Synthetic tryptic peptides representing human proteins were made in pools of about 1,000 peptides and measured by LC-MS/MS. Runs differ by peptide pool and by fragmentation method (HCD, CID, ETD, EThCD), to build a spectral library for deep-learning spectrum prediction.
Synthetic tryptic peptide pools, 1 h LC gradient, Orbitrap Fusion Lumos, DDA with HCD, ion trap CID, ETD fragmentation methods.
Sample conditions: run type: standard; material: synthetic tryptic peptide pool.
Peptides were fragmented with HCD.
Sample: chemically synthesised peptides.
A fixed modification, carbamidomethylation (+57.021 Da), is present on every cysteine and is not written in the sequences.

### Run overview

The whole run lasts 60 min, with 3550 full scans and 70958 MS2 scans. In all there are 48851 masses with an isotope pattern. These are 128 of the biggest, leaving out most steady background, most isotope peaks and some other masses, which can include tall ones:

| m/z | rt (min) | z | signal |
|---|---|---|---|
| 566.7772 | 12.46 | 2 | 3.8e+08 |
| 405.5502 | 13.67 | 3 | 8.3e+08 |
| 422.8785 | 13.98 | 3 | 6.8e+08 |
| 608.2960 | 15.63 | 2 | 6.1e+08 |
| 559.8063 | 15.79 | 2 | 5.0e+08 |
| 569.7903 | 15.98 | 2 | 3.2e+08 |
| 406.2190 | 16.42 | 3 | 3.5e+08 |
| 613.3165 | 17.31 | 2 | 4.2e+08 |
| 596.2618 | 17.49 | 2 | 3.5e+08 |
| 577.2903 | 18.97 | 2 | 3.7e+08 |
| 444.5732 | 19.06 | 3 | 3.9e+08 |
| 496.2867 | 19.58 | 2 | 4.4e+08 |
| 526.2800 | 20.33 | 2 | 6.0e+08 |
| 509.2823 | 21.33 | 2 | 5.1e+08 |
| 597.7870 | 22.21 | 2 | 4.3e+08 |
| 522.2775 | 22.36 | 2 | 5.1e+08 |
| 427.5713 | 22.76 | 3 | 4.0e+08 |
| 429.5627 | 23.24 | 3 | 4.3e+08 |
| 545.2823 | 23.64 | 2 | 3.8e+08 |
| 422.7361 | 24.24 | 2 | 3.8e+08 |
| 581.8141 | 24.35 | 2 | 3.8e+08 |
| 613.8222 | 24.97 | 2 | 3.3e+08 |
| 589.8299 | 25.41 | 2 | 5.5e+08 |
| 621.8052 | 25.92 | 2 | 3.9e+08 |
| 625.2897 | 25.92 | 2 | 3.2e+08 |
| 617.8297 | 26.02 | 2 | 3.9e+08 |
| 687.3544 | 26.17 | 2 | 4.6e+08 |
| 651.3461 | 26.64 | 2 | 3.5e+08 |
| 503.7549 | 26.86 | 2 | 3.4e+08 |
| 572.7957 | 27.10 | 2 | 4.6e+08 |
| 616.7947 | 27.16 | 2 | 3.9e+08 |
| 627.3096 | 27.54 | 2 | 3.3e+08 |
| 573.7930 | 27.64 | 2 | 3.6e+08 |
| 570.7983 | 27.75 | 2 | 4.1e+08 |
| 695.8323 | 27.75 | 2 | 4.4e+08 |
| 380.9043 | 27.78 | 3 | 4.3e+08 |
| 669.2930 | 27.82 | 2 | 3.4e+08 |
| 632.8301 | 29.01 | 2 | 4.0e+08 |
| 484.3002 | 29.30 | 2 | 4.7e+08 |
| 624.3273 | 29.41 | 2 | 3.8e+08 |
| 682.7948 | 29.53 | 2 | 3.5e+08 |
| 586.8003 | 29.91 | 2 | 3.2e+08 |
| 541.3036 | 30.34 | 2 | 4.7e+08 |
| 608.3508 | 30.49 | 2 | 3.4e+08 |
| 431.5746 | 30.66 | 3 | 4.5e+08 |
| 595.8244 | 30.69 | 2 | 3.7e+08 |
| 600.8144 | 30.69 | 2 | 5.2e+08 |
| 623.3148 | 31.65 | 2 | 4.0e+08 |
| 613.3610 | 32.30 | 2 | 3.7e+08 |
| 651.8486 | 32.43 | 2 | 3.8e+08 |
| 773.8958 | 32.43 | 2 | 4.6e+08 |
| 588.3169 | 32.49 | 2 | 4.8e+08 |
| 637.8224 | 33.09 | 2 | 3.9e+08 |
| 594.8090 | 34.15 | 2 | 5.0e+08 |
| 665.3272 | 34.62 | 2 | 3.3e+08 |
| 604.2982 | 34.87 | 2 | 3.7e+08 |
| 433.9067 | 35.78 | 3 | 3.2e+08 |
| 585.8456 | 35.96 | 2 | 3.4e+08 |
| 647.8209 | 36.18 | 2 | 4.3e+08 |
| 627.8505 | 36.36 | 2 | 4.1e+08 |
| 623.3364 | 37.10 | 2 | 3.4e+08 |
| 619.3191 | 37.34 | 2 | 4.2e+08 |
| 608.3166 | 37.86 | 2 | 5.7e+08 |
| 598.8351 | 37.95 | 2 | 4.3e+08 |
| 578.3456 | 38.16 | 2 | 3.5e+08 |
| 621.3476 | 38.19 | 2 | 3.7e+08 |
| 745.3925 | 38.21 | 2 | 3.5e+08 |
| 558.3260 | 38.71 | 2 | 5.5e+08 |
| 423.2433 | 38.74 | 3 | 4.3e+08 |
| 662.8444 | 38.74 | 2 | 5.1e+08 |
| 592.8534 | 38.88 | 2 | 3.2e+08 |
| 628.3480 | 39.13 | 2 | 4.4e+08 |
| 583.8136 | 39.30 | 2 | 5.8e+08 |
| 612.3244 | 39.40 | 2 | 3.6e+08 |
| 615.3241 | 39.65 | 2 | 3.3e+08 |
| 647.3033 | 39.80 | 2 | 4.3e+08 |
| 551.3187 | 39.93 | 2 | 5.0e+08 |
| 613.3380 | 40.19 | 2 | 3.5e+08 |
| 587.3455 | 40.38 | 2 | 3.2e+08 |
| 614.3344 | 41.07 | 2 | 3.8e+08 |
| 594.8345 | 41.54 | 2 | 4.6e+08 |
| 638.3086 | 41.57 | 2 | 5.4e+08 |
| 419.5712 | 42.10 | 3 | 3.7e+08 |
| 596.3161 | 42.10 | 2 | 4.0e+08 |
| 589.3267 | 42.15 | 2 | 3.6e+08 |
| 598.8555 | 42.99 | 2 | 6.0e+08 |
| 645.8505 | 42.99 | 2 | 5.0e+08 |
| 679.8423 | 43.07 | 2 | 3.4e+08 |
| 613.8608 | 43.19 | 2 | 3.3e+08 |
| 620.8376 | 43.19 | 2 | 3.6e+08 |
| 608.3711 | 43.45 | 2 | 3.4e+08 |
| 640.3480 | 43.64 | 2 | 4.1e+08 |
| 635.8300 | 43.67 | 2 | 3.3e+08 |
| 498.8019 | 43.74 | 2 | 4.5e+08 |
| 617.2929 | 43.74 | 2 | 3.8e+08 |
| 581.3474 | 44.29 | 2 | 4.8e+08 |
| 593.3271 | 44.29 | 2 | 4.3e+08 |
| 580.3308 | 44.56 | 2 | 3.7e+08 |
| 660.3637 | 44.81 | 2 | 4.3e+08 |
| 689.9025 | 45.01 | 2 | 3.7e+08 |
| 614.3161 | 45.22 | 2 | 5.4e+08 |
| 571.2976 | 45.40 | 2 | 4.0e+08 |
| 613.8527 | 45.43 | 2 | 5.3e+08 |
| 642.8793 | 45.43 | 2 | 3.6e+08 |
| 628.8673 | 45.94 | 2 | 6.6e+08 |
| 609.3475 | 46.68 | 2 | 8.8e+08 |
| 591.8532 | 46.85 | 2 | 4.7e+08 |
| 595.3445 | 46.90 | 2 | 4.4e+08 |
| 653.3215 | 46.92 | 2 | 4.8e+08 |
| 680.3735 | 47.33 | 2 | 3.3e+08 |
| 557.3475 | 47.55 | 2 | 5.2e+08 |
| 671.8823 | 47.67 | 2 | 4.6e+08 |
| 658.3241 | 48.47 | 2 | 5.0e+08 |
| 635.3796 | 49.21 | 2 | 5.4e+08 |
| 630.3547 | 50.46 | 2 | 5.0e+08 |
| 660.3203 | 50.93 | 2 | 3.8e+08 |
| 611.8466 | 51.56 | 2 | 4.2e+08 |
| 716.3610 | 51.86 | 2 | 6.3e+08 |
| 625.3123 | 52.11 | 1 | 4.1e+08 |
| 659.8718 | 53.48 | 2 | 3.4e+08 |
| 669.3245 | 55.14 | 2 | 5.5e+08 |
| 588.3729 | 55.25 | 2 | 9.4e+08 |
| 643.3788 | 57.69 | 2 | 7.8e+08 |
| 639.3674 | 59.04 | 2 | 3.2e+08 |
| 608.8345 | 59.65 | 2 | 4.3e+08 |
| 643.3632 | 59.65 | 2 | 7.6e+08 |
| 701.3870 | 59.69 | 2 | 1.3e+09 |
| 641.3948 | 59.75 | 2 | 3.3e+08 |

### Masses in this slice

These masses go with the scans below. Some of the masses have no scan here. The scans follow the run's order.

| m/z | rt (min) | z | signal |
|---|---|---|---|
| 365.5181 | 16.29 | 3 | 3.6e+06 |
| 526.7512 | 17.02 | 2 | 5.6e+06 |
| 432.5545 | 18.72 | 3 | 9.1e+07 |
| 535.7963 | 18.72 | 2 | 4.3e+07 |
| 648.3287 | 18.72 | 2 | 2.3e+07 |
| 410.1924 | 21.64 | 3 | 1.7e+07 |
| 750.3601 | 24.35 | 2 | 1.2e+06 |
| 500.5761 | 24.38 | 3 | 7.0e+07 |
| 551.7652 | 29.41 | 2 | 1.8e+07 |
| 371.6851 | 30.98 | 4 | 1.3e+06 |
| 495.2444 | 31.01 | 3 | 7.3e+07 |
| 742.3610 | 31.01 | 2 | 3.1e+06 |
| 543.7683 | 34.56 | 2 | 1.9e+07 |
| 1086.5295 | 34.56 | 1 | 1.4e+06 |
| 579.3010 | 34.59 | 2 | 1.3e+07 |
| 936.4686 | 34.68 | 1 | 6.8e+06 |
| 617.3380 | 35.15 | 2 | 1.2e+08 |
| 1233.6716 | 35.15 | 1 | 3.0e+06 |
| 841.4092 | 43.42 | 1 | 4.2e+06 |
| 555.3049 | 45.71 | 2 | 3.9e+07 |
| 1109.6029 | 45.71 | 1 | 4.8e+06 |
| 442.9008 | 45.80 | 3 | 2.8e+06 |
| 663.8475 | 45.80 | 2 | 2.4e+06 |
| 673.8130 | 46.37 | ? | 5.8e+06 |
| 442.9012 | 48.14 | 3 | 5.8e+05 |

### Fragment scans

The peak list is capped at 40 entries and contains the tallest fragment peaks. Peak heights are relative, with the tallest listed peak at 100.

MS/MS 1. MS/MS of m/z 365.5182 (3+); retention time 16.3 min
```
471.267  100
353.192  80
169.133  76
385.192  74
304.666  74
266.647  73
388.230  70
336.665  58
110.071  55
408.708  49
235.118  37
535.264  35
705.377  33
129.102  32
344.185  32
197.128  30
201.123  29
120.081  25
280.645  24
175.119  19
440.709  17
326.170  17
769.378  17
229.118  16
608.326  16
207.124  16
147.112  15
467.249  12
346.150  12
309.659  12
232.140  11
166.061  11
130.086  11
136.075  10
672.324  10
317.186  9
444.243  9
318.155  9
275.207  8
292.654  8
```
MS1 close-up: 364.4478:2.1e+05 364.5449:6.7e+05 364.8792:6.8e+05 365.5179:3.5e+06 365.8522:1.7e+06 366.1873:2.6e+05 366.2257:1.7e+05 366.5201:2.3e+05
Shortlist:
* PVEPHM[Oxidation]GVGR 99%
Marked peaks: 471.267: y5-CH4SO, 353.192: y7-CH4SO 2+, 169.133: a2, 385.192: y7 2+, 304.666: y6-CH4SO 2+, 388.230: y4, 336.665: y6 2+, 110.071: immonium H, 235.118: PH internal, 535.264: y5, 705.377: y7-CH4SO, 344.185: precursor-CH4SO 3+, 197.128: b2, 201.123: VE-CO internal, 280.645: b5 2+, 175.119: y1, 440.709: y8-H2O 2+, 326.170: b3, 769.378: y7, 229.118: VE internal, 608.326: y6-CH4SO, 207.124: PH-CO internal, 232.140: y2, 672.324: y6

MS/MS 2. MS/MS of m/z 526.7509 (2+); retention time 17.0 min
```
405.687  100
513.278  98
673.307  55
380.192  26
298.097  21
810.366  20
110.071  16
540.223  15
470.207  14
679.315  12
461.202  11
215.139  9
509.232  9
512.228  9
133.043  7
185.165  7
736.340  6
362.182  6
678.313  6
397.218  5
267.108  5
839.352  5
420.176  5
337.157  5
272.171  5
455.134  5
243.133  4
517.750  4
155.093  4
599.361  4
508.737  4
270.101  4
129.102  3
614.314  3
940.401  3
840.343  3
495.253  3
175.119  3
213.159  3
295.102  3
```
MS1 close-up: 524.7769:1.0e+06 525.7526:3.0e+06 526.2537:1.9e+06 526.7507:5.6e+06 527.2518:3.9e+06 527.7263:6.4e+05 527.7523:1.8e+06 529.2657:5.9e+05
Shortlist:
* LEHCPGSPR 99%
Marked peaks: 405.687: y7 2+, 513.278: y5, 673.307: y6, 380.192: b3, 298.097: HC internal, 810.366: y7, 110.071: immonium H, 540.223: b4, 470.207: y8 2+, 461.202: y8-H2O 2+, 215.139: a2, 512.228: a4, 133.043: immonium C(cam), 362.182: b3-H2O, 267.108: EH internal, 337.157: y6 2+, 272.171: y2, 243.133: b2, 517.750: precursor-H2O 2+, 270.101: HC-CO internal, 175.119: y1

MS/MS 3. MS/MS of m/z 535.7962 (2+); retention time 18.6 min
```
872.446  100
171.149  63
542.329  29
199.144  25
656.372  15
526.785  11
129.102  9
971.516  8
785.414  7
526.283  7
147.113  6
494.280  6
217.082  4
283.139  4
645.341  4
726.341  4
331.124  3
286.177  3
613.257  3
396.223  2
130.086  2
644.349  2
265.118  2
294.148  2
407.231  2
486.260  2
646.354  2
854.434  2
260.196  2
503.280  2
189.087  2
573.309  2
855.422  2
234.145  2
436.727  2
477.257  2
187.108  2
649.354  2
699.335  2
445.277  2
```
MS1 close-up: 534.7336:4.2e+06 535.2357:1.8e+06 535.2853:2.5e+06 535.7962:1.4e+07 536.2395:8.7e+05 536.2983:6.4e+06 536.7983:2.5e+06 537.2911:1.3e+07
Shortlist:
* VVSENPGQIK 99%
Marked peaks: 872.446: y8, 171.149: a2, 542.329: y5, 199.144: b2, 656.372: y6, 526.785: precursor-H2O 2+, 129.102: y1-H2O, 971.516: y9, 785.414: y7, 147.113: y1, 217.082: SE internal, 283.139: PGQ internal, 331.124: SEN internal, 286.177: b3, 396.223: PGQI internal, 130.086: y1-NH3, 486.260: y9 2+, 854.434: y8-H2O, 260.196: y2, 189.087: SE-CO internal, 855.422: y8-NH3, 436.727: y8 2+, 477.257: y9-H2O 2+, 187.108: VS internal, 445.277: y4

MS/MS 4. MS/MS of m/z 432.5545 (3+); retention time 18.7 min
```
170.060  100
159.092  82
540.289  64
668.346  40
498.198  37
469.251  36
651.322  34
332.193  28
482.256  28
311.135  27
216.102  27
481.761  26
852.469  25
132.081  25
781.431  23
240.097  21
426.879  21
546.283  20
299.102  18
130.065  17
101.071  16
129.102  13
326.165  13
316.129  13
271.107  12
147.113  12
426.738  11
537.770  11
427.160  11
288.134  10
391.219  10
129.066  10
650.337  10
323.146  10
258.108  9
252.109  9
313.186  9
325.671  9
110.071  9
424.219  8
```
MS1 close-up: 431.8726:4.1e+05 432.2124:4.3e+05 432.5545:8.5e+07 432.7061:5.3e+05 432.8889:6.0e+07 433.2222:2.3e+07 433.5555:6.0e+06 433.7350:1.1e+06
Shortlist:
* WEQALQAHNAK 99%
Marked peaks: 159.092: immonium W, 540.289: y5, 668.346: y6, 498.198: b4-NH3, 469.251: y4, 651.322: y6-NH3, 332.193: y3, 482.256: y9-NH3 2+, 852.469: y8, 781.431: y7, 240.097: EQ-H2O internal, 426.879: precursor-NH3 3+, 546.283: y10-H2O 2+, 101.071: immonium Q, 129.102: y1-H2O, 326.165: y6-NH3 2+, 316.129: b2, 147.113: y1, 426.738: y8 2+, 427.160: b3-NH3, 288.134: a2, 391.219: y7 2+, 323.146: AHN internal, 258.108: EQ internal, 252.109: HN internal, 313.186: QAL internal, 110.071: immonium H

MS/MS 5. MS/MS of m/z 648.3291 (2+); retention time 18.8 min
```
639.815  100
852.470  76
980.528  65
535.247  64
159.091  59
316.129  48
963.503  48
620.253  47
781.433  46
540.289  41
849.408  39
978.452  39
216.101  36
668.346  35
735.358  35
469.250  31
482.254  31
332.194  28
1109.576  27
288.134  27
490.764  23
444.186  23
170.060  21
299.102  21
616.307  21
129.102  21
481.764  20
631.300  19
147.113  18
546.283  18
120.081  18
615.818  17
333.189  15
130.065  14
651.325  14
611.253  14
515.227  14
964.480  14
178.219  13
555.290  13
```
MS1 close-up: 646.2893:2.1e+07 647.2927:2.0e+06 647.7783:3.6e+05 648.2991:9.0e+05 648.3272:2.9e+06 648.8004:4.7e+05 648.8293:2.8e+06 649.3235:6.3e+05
Same neutral mass as scan 4, in a different charge state and at about the same time. The peaks in common include scan 4's b2, y1, y3, y4, y5, y6, y7 and y8.
Shortlist:
* WEQALQAHNAK 99%
Marked peaks: 639.815: precursor-NH3 2+, 852.470: y8, 980.528: y9, 159.091: immonium W, 316.129: b2, 963.503: y9-NH3, 781.433: y7, 540.289: y5, 668.346: y6, 469.250: y4, 482.254: y9-NH3 2+, 332.194: y3, 1109.576: y10, 288.134: a2, 490.764: y9 2+, 444.186: b3, 129.102: y1-H2O, 147.113: y1, 546.283: y10-H2O 2+, 651.325: y6-NH3, 515.227: b4, 555.290: y10 2+

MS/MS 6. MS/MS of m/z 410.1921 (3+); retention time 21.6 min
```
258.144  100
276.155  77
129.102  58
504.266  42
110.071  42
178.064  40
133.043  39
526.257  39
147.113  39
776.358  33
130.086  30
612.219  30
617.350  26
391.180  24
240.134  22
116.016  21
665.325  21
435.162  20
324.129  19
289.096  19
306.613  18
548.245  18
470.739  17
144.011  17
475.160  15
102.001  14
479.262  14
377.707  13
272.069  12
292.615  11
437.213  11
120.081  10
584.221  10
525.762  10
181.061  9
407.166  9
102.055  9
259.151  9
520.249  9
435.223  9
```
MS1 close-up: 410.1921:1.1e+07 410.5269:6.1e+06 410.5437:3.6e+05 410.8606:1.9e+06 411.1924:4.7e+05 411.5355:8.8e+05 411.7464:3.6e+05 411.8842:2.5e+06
Shortlist:
* CQADHLLDEK 99%
Marked peaks: 258.144: y2-H2O, 276.155: y2, 129.102: y1-H2O, 504.266: y4, 110.071: immonium H, 133.043: a1, 526.257: y9-NH3 2+, 147.113: y1, 130.086: y1-NH3, 612.219: b5, 617.350: y5, 391.180: y3, 324.129: ADH internal, 289.096: b2, 306.613: b5 2+, 470.739: y8 2+, 475.160: b4, 479.262: DHLL internal, 377.707: y6 2+, 272.069: b2-NH3, 437.213: ADHL internal, 584.221: a5, 525.762: y9-H2O 2+, 102.055: immonium E, 259.151: y2-H2O isotope, 435.223: y7 2+

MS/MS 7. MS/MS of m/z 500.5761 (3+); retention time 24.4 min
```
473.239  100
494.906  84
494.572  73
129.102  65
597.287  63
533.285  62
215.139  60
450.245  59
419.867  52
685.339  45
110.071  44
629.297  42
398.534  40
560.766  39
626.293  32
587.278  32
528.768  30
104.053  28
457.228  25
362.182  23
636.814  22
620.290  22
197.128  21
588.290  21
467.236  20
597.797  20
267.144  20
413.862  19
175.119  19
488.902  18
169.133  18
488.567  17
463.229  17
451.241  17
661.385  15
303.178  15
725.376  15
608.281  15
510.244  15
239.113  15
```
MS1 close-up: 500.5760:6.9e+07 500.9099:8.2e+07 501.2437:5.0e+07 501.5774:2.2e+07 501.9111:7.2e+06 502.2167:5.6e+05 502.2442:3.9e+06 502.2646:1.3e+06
Shortlist:
* EIHTYMKM[Oxidation]FQR 99%
Marked peaks: 494.906: precursor-H2O 3+ isotope, 494.572: precursor-H2O 3+, 597.287: y4, 533.285: y4-CH4SO, 215.139: a2, 450.245: y3, 419.867: y9 3+, 110.071: immonium H, 629.297: y9 2+, 560.766: y8 2+, 626.293: b5-H2O, 528.768: y8-CH4SO 2+, 104.053: immonium M, 362.182: b3-H2O, 620.290: y9-H2O 2+, 175.119: y1, 463.229: b4-H2O, 451.241: y3 isotope, 661.385: y5-CH4SO, 303.178: y2, 725.376: y5, 510.244: y7 2+, 239.113: HT internal

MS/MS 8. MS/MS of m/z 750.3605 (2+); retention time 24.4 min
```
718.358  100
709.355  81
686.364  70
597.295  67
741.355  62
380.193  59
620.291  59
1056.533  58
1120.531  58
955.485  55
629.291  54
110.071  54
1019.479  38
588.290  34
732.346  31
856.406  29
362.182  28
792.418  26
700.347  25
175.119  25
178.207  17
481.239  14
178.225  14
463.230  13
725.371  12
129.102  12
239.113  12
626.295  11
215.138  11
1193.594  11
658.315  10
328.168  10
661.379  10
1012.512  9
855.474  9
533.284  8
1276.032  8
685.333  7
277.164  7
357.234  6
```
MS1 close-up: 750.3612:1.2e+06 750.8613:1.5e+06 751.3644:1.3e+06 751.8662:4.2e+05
Same neutral mass as scan 7, at another charge and at about the same time. The peaks in common include that scan's y1, y4, y5 and y9 2+.
Shortlist:
* EIHTYMKM[Oxidation]FQR 98%
Marked peaks: 718.358: precursor-CH4SO 2+, 597.295: y4, 741.355: precursor-H2O 2+, 380.193: b3, 620.291: y9-H2O 2+, 1056.533: y8-CH4SO, 1120.531: y8, 955.485: y7-CH4SO, 629.291: y9 2+, 110.071: immonium H, 1019.479: y7, 856.406: y6, 362.182: b3-H2O, 792.418: y6-CH4SO, 175.119: y1, 481.239: b4, 463.230: b4-H2O, 725.371: y5, 239.113: HT internal, 626.295: b5-H2O, 215.138: a2, 1193.594: y9-CH4SO, 661.379: y5-CH4SO, 533.284: y4-CH4SO

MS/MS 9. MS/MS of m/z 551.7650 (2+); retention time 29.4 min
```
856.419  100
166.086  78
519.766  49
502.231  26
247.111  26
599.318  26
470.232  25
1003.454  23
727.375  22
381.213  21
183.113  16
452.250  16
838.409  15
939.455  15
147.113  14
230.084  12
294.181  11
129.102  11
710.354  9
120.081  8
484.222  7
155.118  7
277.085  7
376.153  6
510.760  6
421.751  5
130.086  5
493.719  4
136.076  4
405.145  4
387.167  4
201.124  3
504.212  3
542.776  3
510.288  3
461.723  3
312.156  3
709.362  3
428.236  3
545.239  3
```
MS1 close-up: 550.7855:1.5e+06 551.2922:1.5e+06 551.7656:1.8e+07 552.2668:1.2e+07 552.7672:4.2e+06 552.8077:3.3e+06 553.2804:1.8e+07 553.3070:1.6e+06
Shortlist:
* VM[Oxidation]EQFASFK 99%
Marked peaks: 856.419: y7, 519.766: precursor-CH4SO 2+, 502.231: y8 2+, 247.111: b2, 599.318: y5, 470.232: y8-CH4SO 2+, 1003.454: y8, 727.375: y6, 381.213: y3, 183.113: b2-CH4SO, 452.250: y4, 838.409: y7-H2O, 939.455: y8-CH4SO, 147.113: y1, 294.181: y2, 129.102: y1-H2O, 710.354: y6-NH3, 120.081: immonium F, 277.085: M[Oxidation]E internal, 376.153: b3, 130.086: y1-NH3, 493.719: y8-NH3 2+, 405.145: M[Oxidation]EQ internal, 504.212: b4, 312.156: b3-CH4SO, 709.362: y6-H2O

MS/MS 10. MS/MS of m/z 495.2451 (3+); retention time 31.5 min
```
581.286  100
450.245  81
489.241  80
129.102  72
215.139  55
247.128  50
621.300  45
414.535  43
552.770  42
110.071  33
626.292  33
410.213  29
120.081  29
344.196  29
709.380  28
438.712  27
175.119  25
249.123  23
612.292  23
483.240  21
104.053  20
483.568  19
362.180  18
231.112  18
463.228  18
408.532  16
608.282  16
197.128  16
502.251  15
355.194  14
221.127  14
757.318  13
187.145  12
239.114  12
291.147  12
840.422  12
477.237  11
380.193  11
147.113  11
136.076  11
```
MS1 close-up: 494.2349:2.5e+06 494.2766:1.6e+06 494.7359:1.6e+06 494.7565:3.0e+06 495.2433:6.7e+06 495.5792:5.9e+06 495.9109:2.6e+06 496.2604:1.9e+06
Against scan 8, this peptide measures about 15.99 Da lighter. Shared peaks include that scan's b3 and y1. Shifted by that mass, divided by the ion's charge: scan 8's y5 to 709.380, y6 to 840.422, y9 2+ to 621.300.
Shortlist:
* EIHTYMKMFQR 99%
Marked peaks: 581.286: y4, 450.245: y3, 489.241: precursor-H2O 3+, 215.139: a2, 621.300: y9 2+, 414.535: y9 3+, 552.770: y8 2+, 110.071: immonium H, 626.292: b5-H2O, 120.081: immonium F, 709.380: y5, 175.119: y1, 612.292: y9-H2O 2+, 104.053: immonium M, 362.180: b3-H2O, 463.228: b4-H2O, 355.194: y5 2+, 239.114: HT internal, 291.147: y4 2+, 840.422: y6, 380.193: b3, 136.076: immonium Y

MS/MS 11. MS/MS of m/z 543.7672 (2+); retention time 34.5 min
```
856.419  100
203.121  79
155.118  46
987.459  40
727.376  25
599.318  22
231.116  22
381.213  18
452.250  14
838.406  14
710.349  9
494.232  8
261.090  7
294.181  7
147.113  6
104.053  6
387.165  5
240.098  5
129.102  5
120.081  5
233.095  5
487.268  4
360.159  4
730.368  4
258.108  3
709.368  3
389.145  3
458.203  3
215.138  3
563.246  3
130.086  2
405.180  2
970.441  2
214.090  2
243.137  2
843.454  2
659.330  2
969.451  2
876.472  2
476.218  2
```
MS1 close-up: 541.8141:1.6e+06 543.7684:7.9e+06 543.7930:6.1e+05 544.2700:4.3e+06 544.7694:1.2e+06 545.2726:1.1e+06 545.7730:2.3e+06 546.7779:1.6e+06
Against scan 9, the neutral mass is about 16.00 Da lighter. Recurring here: that scan's y1, y2, y3, y4, y5, y6 and y7. Shifted by that mass, divided by the ion's charge: scan 9's b2 to 231.116, b3 to 360.159, y8 to 987.459, y8 2+ to 494.232.
Shortlist:
* VMEQFASFK 99%
Marked peaks: 856.419: y7, 203.121: a2, 987.459: y8, 727.376: y6, 599.318: y5, 231.116: b2, 381.213: y3, 452.250: y4, 838.406: y7-H2O, 710.349: y6-NH3, 494.232: y8 2+, 261.090: ME internal, 294.181: y2, 147.113: y1, 104.053: immonium M, 387.165: EQF-H2O internal, 240.098: EQ-H2O internal, 129.102: y1-H2O, 120.081: immonium F, 233.095: ME-CO internal, 360.159: b3, 258.108: EQ internal, 709.368: y6-H2O, 389.145: MEQ internal, 130.086: y1-NH3, 405.180: EQF internal, 970.441: y8-NH3, 969.451: y8-H2O, 476.218: EQFA internal

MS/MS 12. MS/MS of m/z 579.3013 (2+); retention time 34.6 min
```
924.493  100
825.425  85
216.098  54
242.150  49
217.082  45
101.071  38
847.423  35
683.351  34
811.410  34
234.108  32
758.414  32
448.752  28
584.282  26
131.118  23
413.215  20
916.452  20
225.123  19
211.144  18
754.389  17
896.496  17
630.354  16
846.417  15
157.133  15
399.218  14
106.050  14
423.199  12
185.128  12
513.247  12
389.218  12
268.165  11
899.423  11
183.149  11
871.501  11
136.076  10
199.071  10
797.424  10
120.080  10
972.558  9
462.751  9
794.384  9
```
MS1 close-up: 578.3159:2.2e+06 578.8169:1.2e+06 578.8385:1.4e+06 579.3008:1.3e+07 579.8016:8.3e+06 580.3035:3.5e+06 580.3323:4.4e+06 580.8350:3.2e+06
Shortlist:
* LQFLHDAVQS 99%
Marked peaks: 924.493: b8, 825.425: b7, 216.098: y2-H2O, 242.150: b2, 217.082: y2-NH3, 101.071: immonium Q, 234.108: y2, 413.215: b7 2+, 916.452: y8, 225.123: b2-NH3, 754.389: b6, 896.496: a8, 106.050: y1, 423.199: HDAV internal, 513.247: FLHD internal, 389.218: b3, 899.423: y8-NH3, 797.424: a7, 120.080: immonium F, 462.751: b8 2+

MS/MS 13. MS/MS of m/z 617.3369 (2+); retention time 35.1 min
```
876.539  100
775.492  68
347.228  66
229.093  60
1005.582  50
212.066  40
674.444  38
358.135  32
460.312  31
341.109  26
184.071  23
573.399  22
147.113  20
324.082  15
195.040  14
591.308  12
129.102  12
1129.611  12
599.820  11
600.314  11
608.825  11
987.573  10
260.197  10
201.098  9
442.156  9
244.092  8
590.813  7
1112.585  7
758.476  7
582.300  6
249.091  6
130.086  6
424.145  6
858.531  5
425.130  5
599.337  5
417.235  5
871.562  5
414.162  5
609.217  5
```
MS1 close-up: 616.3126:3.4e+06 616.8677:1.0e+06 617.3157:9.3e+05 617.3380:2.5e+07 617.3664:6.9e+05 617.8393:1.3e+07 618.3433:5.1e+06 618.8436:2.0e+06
Shortlist:
* NNETTTLISLK 99%
Marked peaks: 876.539: y8, 775.492: y7, 347.228: y3, 229.093: b2, 1005.582: y9, 212.066: b2-NH3, 674.444: y6, 358.135: b3, 460.312: y4, 341.109: b3-NH3, 573.399: y5, 147.113: y1, 129.102: y1-H2O, 608.825: precursor-NH3 2+, 987.573: y9-H2O, 260.197: y2, 201.098: a2, 442.156: b4-NH3, 244.092: NE internal, 130.086: y1-NH3, 858.531: y8-H2O, 417.235: TTTL internal

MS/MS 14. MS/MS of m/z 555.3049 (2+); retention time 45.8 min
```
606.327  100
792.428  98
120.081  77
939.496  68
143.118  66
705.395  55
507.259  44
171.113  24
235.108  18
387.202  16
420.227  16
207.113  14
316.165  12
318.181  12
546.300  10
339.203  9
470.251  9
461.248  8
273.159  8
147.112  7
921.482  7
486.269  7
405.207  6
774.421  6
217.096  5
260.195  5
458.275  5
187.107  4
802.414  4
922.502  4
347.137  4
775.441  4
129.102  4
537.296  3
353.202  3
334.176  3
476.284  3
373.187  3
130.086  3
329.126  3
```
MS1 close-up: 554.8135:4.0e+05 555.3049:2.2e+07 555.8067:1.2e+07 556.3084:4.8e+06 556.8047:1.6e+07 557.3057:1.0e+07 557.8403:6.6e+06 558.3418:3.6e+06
Shortlist:
* GIFSVVSCLK 99%
Marked peaks: 606.327: y5, 792.428: y7, 120.081: immonium F, 939.496: y8, 143.118: a2, 705.395: y6, 507.259: y4, 171.113: b2, 235.108: FS internal, 387.202: b4-H2O, 420.227: y3, 207.113: FS-CO internal, 316.165: FSV-H2O internal, 318.181: b3, 546.300: precursor-H2O 2+, 470.251: y8 2+, 461.248: y8-H2O 2+, 147.112: y1, 921.482: y8-H2O, 486.269: b5-H2O, 774.421: y7-H2O, 217.096: FS-H2O internal, 260.195: y2, 187.107: SV internal, 347.137: VSC internal, 129.102: y1-H2O, 353.202: y6 2+, 334.176: FSV internal, 130.086: y1-NH3, 329.126: VSC-H2O internal

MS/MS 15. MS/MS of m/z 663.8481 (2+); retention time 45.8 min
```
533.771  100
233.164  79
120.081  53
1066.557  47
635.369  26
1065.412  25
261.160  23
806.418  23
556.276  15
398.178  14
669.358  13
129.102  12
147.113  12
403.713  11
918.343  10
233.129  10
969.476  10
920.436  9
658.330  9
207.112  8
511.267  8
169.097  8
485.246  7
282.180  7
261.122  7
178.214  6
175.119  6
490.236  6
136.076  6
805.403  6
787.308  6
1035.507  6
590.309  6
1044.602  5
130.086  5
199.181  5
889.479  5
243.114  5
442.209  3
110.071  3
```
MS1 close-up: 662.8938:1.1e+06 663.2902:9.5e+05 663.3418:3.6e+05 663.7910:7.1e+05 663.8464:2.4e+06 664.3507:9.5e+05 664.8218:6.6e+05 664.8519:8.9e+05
Shortlist:
* FLPYHIFFDK 99%
Marked peaks: 533.771: y8 2+, 233.164: a2, 120.081: immonium F, 261.160: b2, 806.418: y6, 556.276: y4, 398.178: PYH internal, 669.358: y5, 129.102: y1-H2O, 147.113: y1, 403.713: y6 2+, 233.129: PY-CO internal, 969.476: y7, 658.330: b5, 511.267: LPYH internal, 485.246: y7 2+, 261.122: PY internal, 136.076: immonium Y, 805.403: PYHIFF internal, 590.309: y9 2+, 130.086: y1-NH3, 110.071: immonium H

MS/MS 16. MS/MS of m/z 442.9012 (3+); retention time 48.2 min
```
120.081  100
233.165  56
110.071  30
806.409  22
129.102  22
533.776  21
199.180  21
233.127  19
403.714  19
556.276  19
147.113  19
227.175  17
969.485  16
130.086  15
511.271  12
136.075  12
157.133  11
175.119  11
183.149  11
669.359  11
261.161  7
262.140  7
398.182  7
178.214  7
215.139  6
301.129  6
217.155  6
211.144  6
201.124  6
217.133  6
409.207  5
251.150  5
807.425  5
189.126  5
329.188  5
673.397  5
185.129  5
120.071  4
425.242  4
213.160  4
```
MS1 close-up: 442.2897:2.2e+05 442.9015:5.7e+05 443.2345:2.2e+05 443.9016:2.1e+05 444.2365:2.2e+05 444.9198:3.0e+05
The same neutral mass as scan 15, at another charge, but 2 min later. The peaks in common include scan 15's b2, y1, y4, y5, y6, y6 2+, y7 and y8 2+.
Shortlist:
* FLPYHIFFDK 99%
Marked peaks: 120.081: immonium F, 233.165: a2, 110.071: immonium H, 806.409: y6, 129.102: y1-H2O, 533.776: y8 2+, 403.714: y6 2+, 556.276: y4, 147.113: y1, 969.485: y7, 130.086: y1-NH3, 511.271: LPYH internal, 136.075: immonium Y, 183.149: LP-CO internal, 669.359: y5, 261.161: b2, 262.140: y2, 398.182: PYH internal, 301.129: YH internal, 211.144: LP internal, 409.207: y3, 251.150: HI internal, 807.425: y6 isotope

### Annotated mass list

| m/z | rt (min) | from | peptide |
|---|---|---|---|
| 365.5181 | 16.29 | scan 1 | PVEPHM[Oxidation]GVGR |
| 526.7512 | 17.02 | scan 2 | LEHCPGSPR |
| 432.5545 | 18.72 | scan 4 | WEQALQAHNAK |
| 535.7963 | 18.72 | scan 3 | VVSENPGQIK |
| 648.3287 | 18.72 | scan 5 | WEQALQAHNAK |
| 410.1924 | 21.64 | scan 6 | CQADHLLDEK |
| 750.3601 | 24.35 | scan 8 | EIHTYMKM[Oxidation]FQR |
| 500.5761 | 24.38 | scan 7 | EIHTYMKM[Oxidation]FQR |
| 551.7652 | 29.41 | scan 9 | VM[Oxidation]EQFASFK |
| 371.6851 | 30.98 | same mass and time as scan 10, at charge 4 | EIHTYMKMFQR |
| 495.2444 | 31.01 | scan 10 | EIHTYMKMFQR |
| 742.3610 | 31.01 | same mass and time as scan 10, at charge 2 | EIHTYMKMFQR |
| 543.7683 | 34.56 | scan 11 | VMEQFASFK |
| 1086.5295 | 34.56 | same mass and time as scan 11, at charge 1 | VMEQFASFK |
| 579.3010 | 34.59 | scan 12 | LQFLHDAVQS |
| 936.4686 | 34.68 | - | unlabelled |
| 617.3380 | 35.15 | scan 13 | NNETTTLISLK |
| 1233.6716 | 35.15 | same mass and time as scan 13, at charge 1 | NNETTTLISLK |
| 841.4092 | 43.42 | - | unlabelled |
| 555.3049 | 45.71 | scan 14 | GIFSVVSCLK |
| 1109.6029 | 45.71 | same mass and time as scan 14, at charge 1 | GIFSVVSCLK |
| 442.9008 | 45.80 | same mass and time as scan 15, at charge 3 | FLPYHIFFDK |
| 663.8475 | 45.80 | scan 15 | FLPYHIFFDK |
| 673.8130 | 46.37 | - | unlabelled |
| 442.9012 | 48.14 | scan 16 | FLPYHIFFDK |